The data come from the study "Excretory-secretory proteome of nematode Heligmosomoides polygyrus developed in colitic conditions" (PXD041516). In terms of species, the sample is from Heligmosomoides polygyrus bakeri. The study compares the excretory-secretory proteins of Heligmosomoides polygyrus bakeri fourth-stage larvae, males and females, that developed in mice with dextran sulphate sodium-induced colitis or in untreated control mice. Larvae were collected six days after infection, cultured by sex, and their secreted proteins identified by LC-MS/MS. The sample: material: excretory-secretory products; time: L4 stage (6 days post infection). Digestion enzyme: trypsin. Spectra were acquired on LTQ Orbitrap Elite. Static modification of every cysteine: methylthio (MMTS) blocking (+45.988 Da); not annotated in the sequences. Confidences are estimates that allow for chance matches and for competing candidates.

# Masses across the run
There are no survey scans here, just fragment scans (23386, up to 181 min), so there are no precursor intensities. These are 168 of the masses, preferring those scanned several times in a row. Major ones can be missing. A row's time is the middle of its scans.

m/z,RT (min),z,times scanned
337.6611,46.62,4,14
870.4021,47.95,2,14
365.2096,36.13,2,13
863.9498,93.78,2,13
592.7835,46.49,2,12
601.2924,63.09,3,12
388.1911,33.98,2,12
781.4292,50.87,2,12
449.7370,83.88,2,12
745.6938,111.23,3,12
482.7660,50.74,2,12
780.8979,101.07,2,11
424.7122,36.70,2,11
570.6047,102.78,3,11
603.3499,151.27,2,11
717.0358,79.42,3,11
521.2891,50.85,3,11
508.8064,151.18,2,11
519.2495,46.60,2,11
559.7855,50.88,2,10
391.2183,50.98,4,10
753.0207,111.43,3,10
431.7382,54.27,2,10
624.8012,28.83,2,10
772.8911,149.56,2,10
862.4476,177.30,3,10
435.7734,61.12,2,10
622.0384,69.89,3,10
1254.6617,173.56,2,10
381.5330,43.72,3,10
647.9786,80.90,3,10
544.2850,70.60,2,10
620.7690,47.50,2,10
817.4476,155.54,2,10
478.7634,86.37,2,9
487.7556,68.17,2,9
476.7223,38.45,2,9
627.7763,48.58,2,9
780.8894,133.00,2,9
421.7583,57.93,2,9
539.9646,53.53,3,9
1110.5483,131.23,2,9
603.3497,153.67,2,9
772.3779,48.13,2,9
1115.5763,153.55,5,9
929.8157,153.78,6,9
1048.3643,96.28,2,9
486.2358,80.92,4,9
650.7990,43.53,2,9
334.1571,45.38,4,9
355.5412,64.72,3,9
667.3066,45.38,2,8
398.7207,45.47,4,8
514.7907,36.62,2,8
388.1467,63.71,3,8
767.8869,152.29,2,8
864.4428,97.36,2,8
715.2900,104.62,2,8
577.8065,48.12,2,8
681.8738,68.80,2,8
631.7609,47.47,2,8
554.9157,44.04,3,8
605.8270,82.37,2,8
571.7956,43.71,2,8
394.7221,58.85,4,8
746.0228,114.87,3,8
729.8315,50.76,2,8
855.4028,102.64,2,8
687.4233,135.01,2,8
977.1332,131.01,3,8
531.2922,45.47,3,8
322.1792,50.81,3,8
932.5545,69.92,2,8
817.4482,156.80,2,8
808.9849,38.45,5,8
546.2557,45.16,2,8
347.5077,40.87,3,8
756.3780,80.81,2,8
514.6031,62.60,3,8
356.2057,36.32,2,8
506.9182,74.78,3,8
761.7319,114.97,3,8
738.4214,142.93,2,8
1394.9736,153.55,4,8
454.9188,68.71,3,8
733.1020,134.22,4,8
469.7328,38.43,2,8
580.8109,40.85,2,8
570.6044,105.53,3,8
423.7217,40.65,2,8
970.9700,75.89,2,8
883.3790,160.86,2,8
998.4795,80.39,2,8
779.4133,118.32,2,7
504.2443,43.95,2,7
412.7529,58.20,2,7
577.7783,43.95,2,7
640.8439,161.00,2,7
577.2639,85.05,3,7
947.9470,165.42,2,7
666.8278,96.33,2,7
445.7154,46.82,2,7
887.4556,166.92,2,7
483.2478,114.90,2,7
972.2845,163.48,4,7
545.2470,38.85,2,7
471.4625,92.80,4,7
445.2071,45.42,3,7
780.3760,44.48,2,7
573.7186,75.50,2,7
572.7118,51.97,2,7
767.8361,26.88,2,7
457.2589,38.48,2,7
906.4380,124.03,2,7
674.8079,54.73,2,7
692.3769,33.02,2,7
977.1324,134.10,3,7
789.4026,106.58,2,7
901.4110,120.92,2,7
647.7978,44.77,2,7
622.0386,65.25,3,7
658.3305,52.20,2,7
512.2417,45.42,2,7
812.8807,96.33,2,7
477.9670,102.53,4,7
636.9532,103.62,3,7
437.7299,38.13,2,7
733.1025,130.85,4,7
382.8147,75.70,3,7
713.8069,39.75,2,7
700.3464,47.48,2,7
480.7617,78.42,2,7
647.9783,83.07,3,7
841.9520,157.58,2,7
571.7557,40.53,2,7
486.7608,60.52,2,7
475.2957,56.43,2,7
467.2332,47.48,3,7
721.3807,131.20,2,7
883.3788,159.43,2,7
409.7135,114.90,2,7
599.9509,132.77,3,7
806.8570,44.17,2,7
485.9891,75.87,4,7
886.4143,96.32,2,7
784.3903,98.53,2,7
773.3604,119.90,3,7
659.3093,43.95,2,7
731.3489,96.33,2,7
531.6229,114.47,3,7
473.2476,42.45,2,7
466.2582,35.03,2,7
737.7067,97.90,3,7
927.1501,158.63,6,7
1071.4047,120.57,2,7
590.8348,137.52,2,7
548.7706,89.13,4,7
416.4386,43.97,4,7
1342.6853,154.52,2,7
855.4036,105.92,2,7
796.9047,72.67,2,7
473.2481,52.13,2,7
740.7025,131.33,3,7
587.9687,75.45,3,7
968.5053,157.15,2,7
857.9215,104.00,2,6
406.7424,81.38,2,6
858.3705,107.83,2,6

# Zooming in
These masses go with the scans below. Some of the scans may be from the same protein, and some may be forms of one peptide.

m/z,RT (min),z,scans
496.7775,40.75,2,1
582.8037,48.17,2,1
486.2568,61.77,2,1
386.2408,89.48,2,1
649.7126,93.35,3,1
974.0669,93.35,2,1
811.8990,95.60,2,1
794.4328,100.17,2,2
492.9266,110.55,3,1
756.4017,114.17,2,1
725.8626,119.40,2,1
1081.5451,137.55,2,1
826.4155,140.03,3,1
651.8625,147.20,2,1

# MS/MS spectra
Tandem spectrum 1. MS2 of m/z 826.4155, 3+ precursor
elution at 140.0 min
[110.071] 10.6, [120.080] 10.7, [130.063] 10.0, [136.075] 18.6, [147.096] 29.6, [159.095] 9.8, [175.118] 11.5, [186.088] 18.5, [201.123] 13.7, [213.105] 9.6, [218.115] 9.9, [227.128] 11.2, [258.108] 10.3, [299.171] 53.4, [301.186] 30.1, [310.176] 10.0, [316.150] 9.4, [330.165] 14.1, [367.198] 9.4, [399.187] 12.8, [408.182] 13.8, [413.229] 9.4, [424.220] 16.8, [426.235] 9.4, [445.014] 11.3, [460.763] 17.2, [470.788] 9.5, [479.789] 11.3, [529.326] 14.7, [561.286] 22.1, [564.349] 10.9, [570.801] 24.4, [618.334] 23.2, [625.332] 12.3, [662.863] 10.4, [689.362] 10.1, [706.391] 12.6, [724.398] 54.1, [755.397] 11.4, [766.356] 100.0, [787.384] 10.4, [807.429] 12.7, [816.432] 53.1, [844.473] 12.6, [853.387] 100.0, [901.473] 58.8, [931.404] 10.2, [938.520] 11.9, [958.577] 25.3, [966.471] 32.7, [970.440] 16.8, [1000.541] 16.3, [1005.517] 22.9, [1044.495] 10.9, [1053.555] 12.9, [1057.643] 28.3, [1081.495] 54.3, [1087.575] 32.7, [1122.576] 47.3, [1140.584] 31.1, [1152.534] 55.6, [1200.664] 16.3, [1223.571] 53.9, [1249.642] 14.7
Peptide: QGIPQTVTIDSIAADLSPNMNYK isolated at M+1
Estimated confidence: strong
Assigned peaks:
136.075 → immonium Y
186.088 → b2
201.123 → int. TV
258.108 → int. AAD
299.171 → b3
310.176 → y2
316.150 → int. IDS
330.165 → int. TID
424.220 → y3
426.235 → int. PQTV
625.332 → b6
706.391 → b7-H2O
724.398 → b7
766.356 → y6
807.429 → b8-H2O
853.387 → y7
966.471 → y8
1053.555 → b10
1081.495 → y9
1122.576 → b11-H2O
1140.584 → b11
1152.534 → y10
1223.571 → y11

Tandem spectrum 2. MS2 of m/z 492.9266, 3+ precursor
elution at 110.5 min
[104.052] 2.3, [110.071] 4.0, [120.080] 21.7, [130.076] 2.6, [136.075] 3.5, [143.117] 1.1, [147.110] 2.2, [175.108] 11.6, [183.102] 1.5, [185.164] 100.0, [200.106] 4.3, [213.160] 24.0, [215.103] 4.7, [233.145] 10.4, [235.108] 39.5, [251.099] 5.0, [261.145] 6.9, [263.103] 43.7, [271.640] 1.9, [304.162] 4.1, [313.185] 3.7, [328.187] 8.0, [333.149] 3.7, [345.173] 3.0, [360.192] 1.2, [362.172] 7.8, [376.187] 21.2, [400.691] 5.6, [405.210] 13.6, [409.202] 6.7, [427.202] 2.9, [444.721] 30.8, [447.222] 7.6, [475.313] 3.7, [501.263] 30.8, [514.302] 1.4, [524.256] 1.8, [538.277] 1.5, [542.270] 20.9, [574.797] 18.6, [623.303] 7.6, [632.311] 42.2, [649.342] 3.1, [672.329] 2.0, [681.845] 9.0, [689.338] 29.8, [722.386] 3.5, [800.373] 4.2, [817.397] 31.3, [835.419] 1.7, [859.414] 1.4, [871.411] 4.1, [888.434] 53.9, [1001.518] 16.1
Peptide: LVDFLAQFHTER isolated at M+1
Estimated confidence: very strong
Assigned peaks:
110.071 → immonium H
120.080 → immonium F
185.164 → a2
213.160 → b2
215.103 → int. VD
235.108 → int. DF-CO
263.103 → int. DF
271.640 → y4^2
304.162 → y2
313.185 → int. LAQ
328.187 → b3
345.173 → y5^2
362.172 → int. VDF
376.187 → int. DFL
400.691 → y6-NH3^2
405.210 → y3
409.202 → y6^2
444.721 → y7^2
447.222 → int. DFLA
501.263 → y8^2
524.256 → y4-H2O
542.270 → y4
574.797 → y9^2
623.303 → y10-H2O^2
632.311 → y10^2
681.845 → y11^2
689.338 → y5
800.373 → y6-NH3
817.397 → y6
871.411 → y7-NH3
888.434 → y7
1001.518 → y8

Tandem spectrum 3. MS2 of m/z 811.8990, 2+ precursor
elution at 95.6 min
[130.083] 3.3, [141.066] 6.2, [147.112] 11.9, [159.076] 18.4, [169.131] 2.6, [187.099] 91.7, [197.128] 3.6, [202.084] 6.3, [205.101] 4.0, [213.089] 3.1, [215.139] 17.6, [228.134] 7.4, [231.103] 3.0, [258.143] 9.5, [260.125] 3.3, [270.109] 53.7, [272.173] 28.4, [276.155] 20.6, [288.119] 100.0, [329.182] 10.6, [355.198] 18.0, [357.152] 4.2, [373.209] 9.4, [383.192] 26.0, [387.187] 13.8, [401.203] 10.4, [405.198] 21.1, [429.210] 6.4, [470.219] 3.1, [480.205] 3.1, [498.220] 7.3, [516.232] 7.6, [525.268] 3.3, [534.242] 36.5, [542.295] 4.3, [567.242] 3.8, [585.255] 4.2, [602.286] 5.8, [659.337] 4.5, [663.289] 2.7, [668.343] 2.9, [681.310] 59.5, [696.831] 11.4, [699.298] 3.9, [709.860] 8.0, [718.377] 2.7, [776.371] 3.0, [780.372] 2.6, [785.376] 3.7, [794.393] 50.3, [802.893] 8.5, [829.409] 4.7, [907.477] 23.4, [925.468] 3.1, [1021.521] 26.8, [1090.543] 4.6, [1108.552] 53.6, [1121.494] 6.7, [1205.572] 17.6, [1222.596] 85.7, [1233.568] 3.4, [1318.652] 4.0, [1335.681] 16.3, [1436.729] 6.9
Peptide: GETLNSNLLFEEEK
Estimated confidence: very strong
Assigned peaks:
147.112 → y1
159.076 → a2
197.128 → int. TL-H2O
202.084 → int. NS
215.139 → int. TL
228.134 → int. LN
258.143 → y2-H2O
260.125 → a3
270.109 → b3-H2O
276.155 → y2
288.119 → b3
329.182 → int. TLN
373.209 → a4
383.192 → b4-H2O
387.187 → y3-H2O
401.203 → b4
405.198 → y3
429.210 → int. LNSN
498.220 → b5-NH3
516.232 → y4-H2O
534.242 → y4
585.255 → b6-NH3
659.337 → y11-H2O^2
668.343 → y11^2
681.310 → y5
699.298 → b7-NH3
709.860 → y12-H2O^2
794.393 → y6
802.893 → precursor-H2O^2
829.409 → b8
907.477 → y7
925.468 → b9-NH3
1021.521 → y8
1090.543 → y9-H2O
1108.552 → y9
1205.572 → y10-NH3
1222.596 → y10
1318.652 → y11-NH3
1335.681 → y11
1436.729 → y12

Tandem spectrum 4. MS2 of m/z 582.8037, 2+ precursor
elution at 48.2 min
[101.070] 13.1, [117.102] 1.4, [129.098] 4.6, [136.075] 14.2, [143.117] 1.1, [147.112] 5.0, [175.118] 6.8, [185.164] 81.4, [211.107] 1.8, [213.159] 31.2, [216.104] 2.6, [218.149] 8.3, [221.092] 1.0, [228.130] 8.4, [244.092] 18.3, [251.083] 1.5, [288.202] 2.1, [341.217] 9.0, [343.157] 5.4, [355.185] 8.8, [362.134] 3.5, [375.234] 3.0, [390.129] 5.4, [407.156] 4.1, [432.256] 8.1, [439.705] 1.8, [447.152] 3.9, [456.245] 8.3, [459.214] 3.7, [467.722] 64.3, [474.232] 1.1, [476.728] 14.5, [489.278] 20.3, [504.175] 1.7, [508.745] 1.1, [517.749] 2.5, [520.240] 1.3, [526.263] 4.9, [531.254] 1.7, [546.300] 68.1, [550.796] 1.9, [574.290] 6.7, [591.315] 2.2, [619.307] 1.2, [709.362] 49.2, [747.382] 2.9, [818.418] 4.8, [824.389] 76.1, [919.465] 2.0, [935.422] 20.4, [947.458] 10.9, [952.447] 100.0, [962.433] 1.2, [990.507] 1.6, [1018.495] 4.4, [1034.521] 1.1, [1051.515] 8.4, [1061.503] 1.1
Peptide: LVQDYGGGSIR
Estimated confidence: very strong
Assigned peaks:
101.070 → immonium Q
136.075 → immonium Y
175.118 → y1
185.164 → a2
213.159 → b2
221.092 → int. YG
244.092 → int. QD
288.202 → y2
341.217 → b3
355.185 → y7^2
375.234 → y3
407.156 → int. QDY
432.256 → y4
456.245 → b4
467.722 → y9-H2O^2
476.728 → y9^2
489.278 → y5
517.749 → y10-NH3^2
526.263 → y10^2
546.300 → y6
574.290 → precursor-NH3^2
591.315 → a5
619.307 → b5
709.362 → y7
824.389 → y8
935.422 → y9-NH3
952.447 → y9
1051.515 → y10

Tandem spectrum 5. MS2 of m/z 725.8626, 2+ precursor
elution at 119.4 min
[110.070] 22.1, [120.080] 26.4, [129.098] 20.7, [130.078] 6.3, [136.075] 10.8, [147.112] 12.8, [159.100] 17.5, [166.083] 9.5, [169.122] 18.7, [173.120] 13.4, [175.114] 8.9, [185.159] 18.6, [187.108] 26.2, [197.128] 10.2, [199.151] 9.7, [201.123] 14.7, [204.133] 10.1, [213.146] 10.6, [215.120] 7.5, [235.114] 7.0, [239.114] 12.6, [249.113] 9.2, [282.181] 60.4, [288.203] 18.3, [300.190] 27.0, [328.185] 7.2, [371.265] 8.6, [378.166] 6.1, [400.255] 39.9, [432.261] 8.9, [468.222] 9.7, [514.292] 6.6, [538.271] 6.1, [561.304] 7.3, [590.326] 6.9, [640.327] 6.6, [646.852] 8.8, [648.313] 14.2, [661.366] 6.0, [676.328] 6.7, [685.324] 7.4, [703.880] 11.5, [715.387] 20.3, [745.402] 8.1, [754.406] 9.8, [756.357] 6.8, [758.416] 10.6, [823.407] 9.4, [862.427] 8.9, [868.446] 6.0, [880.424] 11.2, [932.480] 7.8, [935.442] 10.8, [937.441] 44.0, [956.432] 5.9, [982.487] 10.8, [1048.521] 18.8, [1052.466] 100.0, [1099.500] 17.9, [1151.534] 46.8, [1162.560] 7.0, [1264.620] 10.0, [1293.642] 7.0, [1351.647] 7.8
Peptide: VSLVDGGFDEWVK
Estimated confidence: very strong
Assigned peaks:
120.080 → immonium F
147.112 → y1
187.108 → b2
201.123 → int. SL
282.181 → b3-H2O
300.190 → b3
328.185 → int. LVD
432.261 → y3
514.292 → b5
561.304 → y4
676.328 → y5
823.407 → y6
880.424 → y7
937.441 → y8
1052.466 → y9
1151.534 → y10
1264.620 → y11
1351.647 → y12

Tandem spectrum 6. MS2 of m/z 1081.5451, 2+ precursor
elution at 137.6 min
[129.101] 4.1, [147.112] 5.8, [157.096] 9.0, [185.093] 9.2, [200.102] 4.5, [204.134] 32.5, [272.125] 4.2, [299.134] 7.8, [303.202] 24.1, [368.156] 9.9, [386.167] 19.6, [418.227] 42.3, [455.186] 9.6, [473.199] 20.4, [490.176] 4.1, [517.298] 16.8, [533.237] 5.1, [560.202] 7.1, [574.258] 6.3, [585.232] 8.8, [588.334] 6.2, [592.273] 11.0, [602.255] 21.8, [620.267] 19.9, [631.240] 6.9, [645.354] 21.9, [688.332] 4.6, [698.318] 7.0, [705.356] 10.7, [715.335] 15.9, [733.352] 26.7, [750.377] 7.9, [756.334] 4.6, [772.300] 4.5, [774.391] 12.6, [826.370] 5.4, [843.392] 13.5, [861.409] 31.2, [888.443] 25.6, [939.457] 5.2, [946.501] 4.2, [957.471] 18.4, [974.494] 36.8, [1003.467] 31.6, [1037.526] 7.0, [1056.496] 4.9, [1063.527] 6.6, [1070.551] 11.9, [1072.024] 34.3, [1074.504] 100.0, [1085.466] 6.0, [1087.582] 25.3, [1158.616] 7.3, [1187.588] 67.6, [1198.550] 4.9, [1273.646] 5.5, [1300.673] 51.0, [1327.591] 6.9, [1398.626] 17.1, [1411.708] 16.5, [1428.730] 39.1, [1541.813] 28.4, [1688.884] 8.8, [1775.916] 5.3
Peptide: SPSNSFLQLIADNEGAVDVGK isolated at M+1
Estimated confidence: very strong
Assigned peaks:
129.101 → y1-H2O
147.112 → y1
157.096 → a2
185.093 → b2
204.134 → y2
272.125 → b3
299.134 → int. PSN
303.202 → y3
368.156 → b4-H2O
386.167 → b4
418.227 → y4
455.186 → b5-H2O
473.199 → b5
517.298 → y5
533.237 → int. PSNSF
588.334 → y6
592.273 → a6
602.255 → b6-H2O
620.267 → b6
645.354 → y7
705.356 → a7
715.335 → b7-H2O
733.352 → b7
774.391 → y8
843.392 → b8-H2O
861.409 → b8
888.443 → y9
946.501 → a9
957.471 → b9-NH3
974.494 → b9
1003.467 → y10
1037.526 → y20^2
1056.496 → y11-H2O
1070.551 → b10-NH3
1074.504 → y11
1087.582 → b10
1158.616 → b11
1187.588 → y12
1273.646 → b12
1300.673 → y13
1411.708 → y14-NH3
1428.730 → y14
1541.813 → y15
1688.884 → y16
1775.916 → y17

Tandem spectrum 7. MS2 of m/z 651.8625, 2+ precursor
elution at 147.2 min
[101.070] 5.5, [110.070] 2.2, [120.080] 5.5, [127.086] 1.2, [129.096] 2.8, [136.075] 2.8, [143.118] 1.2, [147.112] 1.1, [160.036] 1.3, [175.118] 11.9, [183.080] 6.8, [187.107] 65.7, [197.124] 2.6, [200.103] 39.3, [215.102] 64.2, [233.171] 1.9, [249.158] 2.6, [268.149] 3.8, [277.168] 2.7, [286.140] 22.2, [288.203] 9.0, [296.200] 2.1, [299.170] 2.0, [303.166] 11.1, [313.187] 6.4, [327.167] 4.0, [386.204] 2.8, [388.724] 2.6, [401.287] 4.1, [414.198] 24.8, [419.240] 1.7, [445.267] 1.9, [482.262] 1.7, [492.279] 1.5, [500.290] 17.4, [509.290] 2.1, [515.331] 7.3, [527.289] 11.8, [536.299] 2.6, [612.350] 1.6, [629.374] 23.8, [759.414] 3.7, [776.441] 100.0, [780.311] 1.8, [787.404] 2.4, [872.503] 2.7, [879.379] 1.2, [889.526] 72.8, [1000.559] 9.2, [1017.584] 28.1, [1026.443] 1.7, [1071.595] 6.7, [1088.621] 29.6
Peptide: DVAQIFNNLLR
Estimated confidence: very strong
Assigned peaks:
101.070 → immonium Q
120.080 → immonium F
175.118 → y1
187.107 → a2
200.103 → int. AQ
215.102 → b2
286.140 → b3
288.203 → y2
299.170 → int. VAQ
313.187 → int. AQI
386.204 → a4
388.724 → y6^2
401.287 → y3
414.198 → b4
445.267 → y7^2
515.331 → y4
536.299 → y9-NH3^2
612.350 → y5-NH3
629.374 → y5
759.414 → y6-NH3
776.441 → y6
872.503 → y7-NH3
889.526 → y7
1000.559 → y8-NH3
1017.584 → y8
1071.595 → y9-NH3
1088.621 → y9

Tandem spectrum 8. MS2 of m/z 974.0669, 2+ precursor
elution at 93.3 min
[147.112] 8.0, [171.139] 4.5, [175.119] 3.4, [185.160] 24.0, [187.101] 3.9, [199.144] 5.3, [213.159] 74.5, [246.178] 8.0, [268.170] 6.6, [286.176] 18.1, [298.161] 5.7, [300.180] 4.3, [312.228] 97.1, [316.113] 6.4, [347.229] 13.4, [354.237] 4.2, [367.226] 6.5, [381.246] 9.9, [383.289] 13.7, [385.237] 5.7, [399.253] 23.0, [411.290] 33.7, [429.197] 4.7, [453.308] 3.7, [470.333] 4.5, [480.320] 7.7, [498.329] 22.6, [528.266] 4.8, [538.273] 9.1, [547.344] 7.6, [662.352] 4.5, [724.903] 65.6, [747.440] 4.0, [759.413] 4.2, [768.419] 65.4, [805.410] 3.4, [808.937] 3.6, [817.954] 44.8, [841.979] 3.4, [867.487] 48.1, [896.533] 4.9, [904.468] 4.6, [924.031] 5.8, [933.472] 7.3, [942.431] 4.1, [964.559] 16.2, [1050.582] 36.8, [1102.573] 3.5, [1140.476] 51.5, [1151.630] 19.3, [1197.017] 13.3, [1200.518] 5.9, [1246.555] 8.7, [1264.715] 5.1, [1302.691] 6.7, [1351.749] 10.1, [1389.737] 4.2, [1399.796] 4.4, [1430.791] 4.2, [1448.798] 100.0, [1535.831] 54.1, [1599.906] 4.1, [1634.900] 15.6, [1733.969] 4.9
Peptide: VIVVSPSLTPYKDTVTVK isolated at M+1
Estimated confidence: very strong
Assigned peaks:
147.112 → y1
199.144 → int. VV
213.159 → b2
246.178 → y2
286.176 → int. VVS
312.228 → b3
347.229 → y3
470.333 → a5
480.320 → b5-H2O
498.329 → b5
547.344 → y5
724.903 → y13^2
759.413 → y14-H2O^2
768.419 → y14^2
817.954 → y15^2
841.979 → b16-H2O^2
867.487 → y16^2
924.031 → y17^2
964.559 → precursor-H2O^2
1050.582 → y9
1151.630 → y10
1264.715 → y11
1351.749 → y12
1430.791 → y13-H2O
1448.798 → y13
1535.831 → y14
1599.906 → b15
1634.900 → y15
1733.969 → y16

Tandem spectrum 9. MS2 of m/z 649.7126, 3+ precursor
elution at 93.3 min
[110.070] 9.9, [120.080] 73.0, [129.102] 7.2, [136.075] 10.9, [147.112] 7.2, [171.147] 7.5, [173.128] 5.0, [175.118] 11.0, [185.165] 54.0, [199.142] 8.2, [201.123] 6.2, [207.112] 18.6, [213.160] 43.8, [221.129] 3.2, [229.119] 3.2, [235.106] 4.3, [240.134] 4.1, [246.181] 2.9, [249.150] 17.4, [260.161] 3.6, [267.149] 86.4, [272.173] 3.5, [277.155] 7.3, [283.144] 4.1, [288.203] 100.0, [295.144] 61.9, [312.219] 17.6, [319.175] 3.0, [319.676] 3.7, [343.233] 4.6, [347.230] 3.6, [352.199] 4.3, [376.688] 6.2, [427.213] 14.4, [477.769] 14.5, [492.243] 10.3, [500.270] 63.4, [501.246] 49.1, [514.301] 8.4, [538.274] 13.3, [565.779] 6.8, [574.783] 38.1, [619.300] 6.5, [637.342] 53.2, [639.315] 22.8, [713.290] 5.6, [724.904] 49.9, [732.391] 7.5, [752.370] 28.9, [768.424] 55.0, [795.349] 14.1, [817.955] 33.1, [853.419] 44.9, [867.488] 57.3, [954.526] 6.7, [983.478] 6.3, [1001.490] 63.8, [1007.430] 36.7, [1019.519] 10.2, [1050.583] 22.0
Peptide: VIVVSPSLTPYKDTVTVK isolated at M+1
Estimated confidence: strong
Assigned peaks:
129.102 → y1-H2O
136.075 → immonium Y
147.112 → y1
185.165 → a2
213.160 → b2
246.181 → y2
347.230 → y3
724.904 → y13^2
768.424 → y14^2
817.955 → y15^2
867.488 → y16^2
1050.583 → y9

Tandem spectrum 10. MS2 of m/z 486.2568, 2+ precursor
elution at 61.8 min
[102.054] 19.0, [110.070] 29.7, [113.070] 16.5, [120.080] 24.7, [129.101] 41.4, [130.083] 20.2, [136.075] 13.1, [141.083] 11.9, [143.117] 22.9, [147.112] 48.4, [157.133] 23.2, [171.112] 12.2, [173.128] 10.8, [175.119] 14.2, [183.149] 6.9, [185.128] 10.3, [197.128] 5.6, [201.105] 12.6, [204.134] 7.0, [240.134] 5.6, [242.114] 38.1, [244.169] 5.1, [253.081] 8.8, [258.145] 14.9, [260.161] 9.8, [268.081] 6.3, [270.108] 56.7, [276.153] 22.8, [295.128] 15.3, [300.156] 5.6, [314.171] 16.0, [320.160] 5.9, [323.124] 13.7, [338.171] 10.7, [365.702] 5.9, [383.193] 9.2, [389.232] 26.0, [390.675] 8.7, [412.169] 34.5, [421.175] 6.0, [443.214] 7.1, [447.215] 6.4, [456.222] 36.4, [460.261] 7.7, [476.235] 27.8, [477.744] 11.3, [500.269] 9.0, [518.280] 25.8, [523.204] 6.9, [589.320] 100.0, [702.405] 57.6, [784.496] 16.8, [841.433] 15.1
Peptide: [Gln->pyro-Glu]-QTGIAELEK
Estimated confidence: strong
Assigned peaks:
102.054 → immonium E
129.101 → y1-H2O
143.117 → int. GI-CO
147.112 → y1
157.133 → int. IA-CO
171.112 → int. GI
185.128 → int. IA
242.114 → a3
253.081 → b3-NH3
258.145 → y2-H2O
270.108 → b3
276.153 → y2
314.171 → int. IAE
383.193 → b4
389.232 → y3
443.214 → int. AELE
477.744 → precursor-NH3^2
500.269 → y4-H2O
518.280 → y4
589.320 → y5
702.405 → y6

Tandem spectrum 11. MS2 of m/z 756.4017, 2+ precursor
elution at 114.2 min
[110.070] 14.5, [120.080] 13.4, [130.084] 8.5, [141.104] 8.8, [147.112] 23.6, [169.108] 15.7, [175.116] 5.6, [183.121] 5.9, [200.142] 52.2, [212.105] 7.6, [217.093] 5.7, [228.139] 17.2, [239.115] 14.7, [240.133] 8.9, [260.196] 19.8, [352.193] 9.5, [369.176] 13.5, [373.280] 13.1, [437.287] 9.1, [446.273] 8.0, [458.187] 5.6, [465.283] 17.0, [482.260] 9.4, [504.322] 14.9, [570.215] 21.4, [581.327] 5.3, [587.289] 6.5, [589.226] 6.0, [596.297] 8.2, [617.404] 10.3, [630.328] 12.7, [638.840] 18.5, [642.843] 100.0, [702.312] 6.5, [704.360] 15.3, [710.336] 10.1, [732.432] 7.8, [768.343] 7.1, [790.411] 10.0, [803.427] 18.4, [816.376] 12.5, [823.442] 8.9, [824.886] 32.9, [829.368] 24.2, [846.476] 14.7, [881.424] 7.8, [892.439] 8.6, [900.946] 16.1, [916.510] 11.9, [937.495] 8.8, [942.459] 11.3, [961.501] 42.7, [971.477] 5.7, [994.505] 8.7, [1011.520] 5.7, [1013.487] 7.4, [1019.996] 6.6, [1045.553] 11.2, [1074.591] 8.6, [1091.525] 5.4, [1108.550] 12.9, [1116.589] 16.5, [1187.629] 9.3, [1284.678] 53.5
Peptide: NIPAAELVEEGLTR
Estimated confidence: strong
Assigned peaks:
175.116 → y1
200.142 → a2
240.133 → int. PAA
369.176 → int. PAAE
446.273 → y4
482.260 → int. PAAEL
581.327 → int. PAAELV
642.843 → y12^2
704.360 → y6
803.427 → y7
916.510 → y8
937.495 → b9
1045.553 → y9
1116.589 → y10
1187.629 → y11
1284.678 → y12

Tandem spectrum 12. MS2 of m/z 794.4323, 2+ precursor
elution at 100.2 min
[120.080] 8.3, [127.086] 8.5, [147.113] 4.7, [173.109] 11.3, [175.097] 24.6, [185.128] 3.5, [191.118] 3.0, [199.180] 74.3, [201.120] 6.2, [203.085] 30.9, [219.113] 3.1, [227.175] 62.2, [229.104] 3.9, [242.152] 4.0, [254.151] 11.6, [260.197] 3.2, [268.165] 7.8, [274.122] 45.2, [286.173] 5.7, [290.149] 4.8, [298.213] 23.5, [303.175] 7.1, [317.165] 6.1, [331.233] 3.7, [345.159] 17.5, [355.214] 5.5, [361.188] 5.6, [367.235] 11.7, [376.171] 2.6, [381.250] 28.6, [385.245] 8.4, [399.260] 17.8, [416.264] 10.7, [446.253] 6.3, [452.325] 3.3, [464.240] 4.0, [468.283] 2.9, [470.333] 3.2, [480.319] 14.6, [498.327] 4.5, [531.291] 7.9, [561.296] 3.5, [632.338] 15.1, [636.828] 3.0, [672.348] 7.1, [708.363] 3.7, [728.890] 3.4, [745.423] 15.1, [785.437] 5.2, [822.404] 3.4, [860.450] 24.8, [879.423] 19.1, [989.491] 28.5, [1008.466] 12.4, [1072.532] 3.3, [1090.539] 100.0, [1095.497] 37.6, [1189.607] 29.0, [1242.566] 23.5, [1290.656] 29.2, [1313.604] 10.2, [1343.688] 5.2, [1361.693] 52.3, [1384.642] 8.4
Peptide: IIATVTEDLTDIQR
Estimated confidence: very strong
Assigned peaks:
185.128 → int. IA
199.180 → a2
227.175 → b2
242.152 → int. IQ
298.213 → b3
303.175 → y2
381.250 → b4-H2O
385.245 → int. IATV
399.260 → b4
416.264 → y3
470.333 → a5
480.319 → b5-H2O
498.327 → b5
531.291 → y4
632.338 → y5
636.828 → y11-H2O^2
672.348 → y12-H2O^2
728.890 → y13-H2O^2
745.423 → y6
785.437 → precursor-H2O^2
860.450 → y7
989.491 → y8
1072.532 → y9-H2O
1090.539 → y9
1189.607 → y10
1290.656 → y11
1343.688 → y12-H2O
1361.693 → y12

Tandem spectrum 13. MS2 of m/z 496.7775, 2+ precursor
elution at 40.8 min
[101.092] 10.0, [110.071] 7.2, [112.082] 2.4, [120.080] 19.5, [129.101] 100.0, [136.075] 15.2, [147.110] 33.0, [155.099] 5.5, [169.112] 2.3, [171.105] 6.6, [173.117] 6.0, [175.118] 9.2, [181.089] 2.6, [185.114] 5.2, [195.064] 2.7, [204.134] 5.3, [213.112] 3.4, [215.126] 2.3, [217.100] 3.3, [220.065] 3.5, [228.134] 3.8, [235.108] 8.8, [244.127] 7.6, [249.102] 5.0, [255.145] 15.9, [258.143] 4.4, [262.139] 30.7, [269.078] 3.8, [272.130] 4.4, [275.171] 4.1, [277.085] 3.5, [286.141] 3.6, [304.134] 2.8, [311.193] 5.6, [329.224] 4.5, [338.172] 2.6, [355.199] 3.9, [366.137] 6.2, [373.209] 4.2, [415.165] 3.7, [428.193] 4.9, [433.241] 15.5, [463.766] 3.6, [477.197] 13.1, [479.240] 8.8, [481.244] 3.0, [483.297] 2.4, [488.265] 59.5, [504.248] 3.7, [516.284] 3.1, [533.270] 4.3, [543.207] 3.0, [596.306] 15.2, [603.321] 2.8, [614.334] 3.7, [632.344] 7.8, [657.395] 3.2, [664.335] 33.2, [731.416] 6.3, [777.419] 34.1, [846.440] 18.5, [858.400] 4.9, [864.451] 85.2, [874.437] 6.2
Peptide: KSIQFNQK
Estimated confidence: strong
Assigned peaks:
120.080 → immonium F
129.101 → y1-H2O
147.110 → y1
258.143 → y2-NH3
275.171 → y2
488.265 → precursor-NH3^2
664.335 → y5
777.419 → y6
846.440 → b7
864.451 → y7

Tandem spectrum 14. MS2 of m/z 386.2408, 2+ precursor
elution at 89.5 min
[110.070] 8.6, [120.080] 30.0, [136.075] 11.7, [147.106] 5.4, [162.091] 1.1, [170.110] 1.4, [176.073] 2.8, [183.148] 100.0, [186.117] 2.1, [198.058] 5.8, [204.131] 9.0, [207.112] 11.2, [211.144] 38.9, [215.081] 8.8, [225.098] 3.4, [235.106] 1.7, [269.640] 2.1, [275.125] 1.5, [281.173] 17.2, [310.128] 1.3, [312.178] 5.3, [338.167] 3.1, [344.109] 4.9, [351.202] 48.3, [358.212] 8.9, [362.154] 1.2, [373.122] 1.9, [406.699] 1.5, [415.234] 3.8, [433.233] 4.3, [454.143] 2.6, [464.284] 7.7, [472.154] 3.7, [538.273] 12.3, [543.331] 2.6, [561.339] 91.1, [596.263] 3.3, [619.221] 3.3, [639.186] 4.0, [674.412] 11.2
Peptide: PLPIFGK
Estimated confidence: very strong
Assigned peaks:
120.080 → immonium F
183.148 → a2
204.131 → y2
211.144 → b2
281.173 → y5^2
351.202 → y3
358.212 → int. PIF
415.234 → int. PIFG
464.284 → y4
561.339 → y5

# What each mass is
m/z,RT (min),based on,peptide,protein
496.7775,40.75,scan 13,KSIQFNQK,TEP1-F (A0A3P7YK03)
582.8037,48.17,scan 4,LVQDYGGGSIR,TEP1-F (A0A3P7YK03)
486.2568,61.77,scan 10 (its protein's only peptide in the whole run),[Gln->pyro-Glu]-QTGIAELEK,BHLH domain-containing protein (A0A183FC04) (rests on one peptide)
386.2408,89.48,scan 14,PLPIFGK,Calcium-binding protein 39 (A0A183FUU5)
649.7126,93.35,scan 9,VIVVSPSLTPYKDTVTVK isolated at M+1,TEP1-F (A0A3P7YK03)
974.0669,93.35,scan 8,VIVVSPSLTPYKDTVTVK isolated at M+1,TEP1-F (A0A3P7YK03)
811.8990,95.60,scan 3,GETLNSNLLFEEEK,TEP1-F (A0A3P7YK03)
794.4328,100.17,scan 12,IIATVTEDLTDIQR,TEP1-F (A0A3P7YK03)
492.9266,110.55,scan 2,LVDFLAQFHTER isolated at M+1,Calcium-binding protein 39 (A0A183FUU5)
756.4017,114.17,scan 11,NIPAAELVEEGLTR,Sulfurtransferase (A0A183G9P4)
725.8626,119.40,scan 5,VSLVDGGFDEWVK,Sulfurtransferase (A0A183G9P4)
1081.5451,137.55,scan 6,SPSNSFLQLIADNEGAVDVGK isolated at M+1,TEP1-F (A0A3P7YK03)
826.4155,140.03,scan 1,QGIPQTVTIDSIAADLSPNMNYK isolated at M+1,TEP1-F (A0A3P7YK03)
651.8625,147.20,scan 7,DVAQIFNNLLR,Calcium-binding protein 39 (A0A183FUU5)

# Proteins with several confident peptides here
- Scans 1, 3, 4, 6, 8, 9, 12 and 13: 7 peptides of TEP1-F (HPBE_LOCUS11387, A0A3P7YK03). These scans cover residues 111-133, 138-158, 181-198, 352-376 and 479-499 of its 710 residues.
- Scans 2, 7 and 14: 3 peptides of Calcium-binding protein 39 (HPBE_LOCUS12009, A0A183FUU5). These scans cover residues 2-8, 97-107 and 302-313 of its 335 residues.
- Scans 5 and 11: 2 peptides of Sulfurtransferase (HPBE_LOCUS18672, A0A183G9P4). These scans cover residues 146-158 and 260-273 of its 335 residues.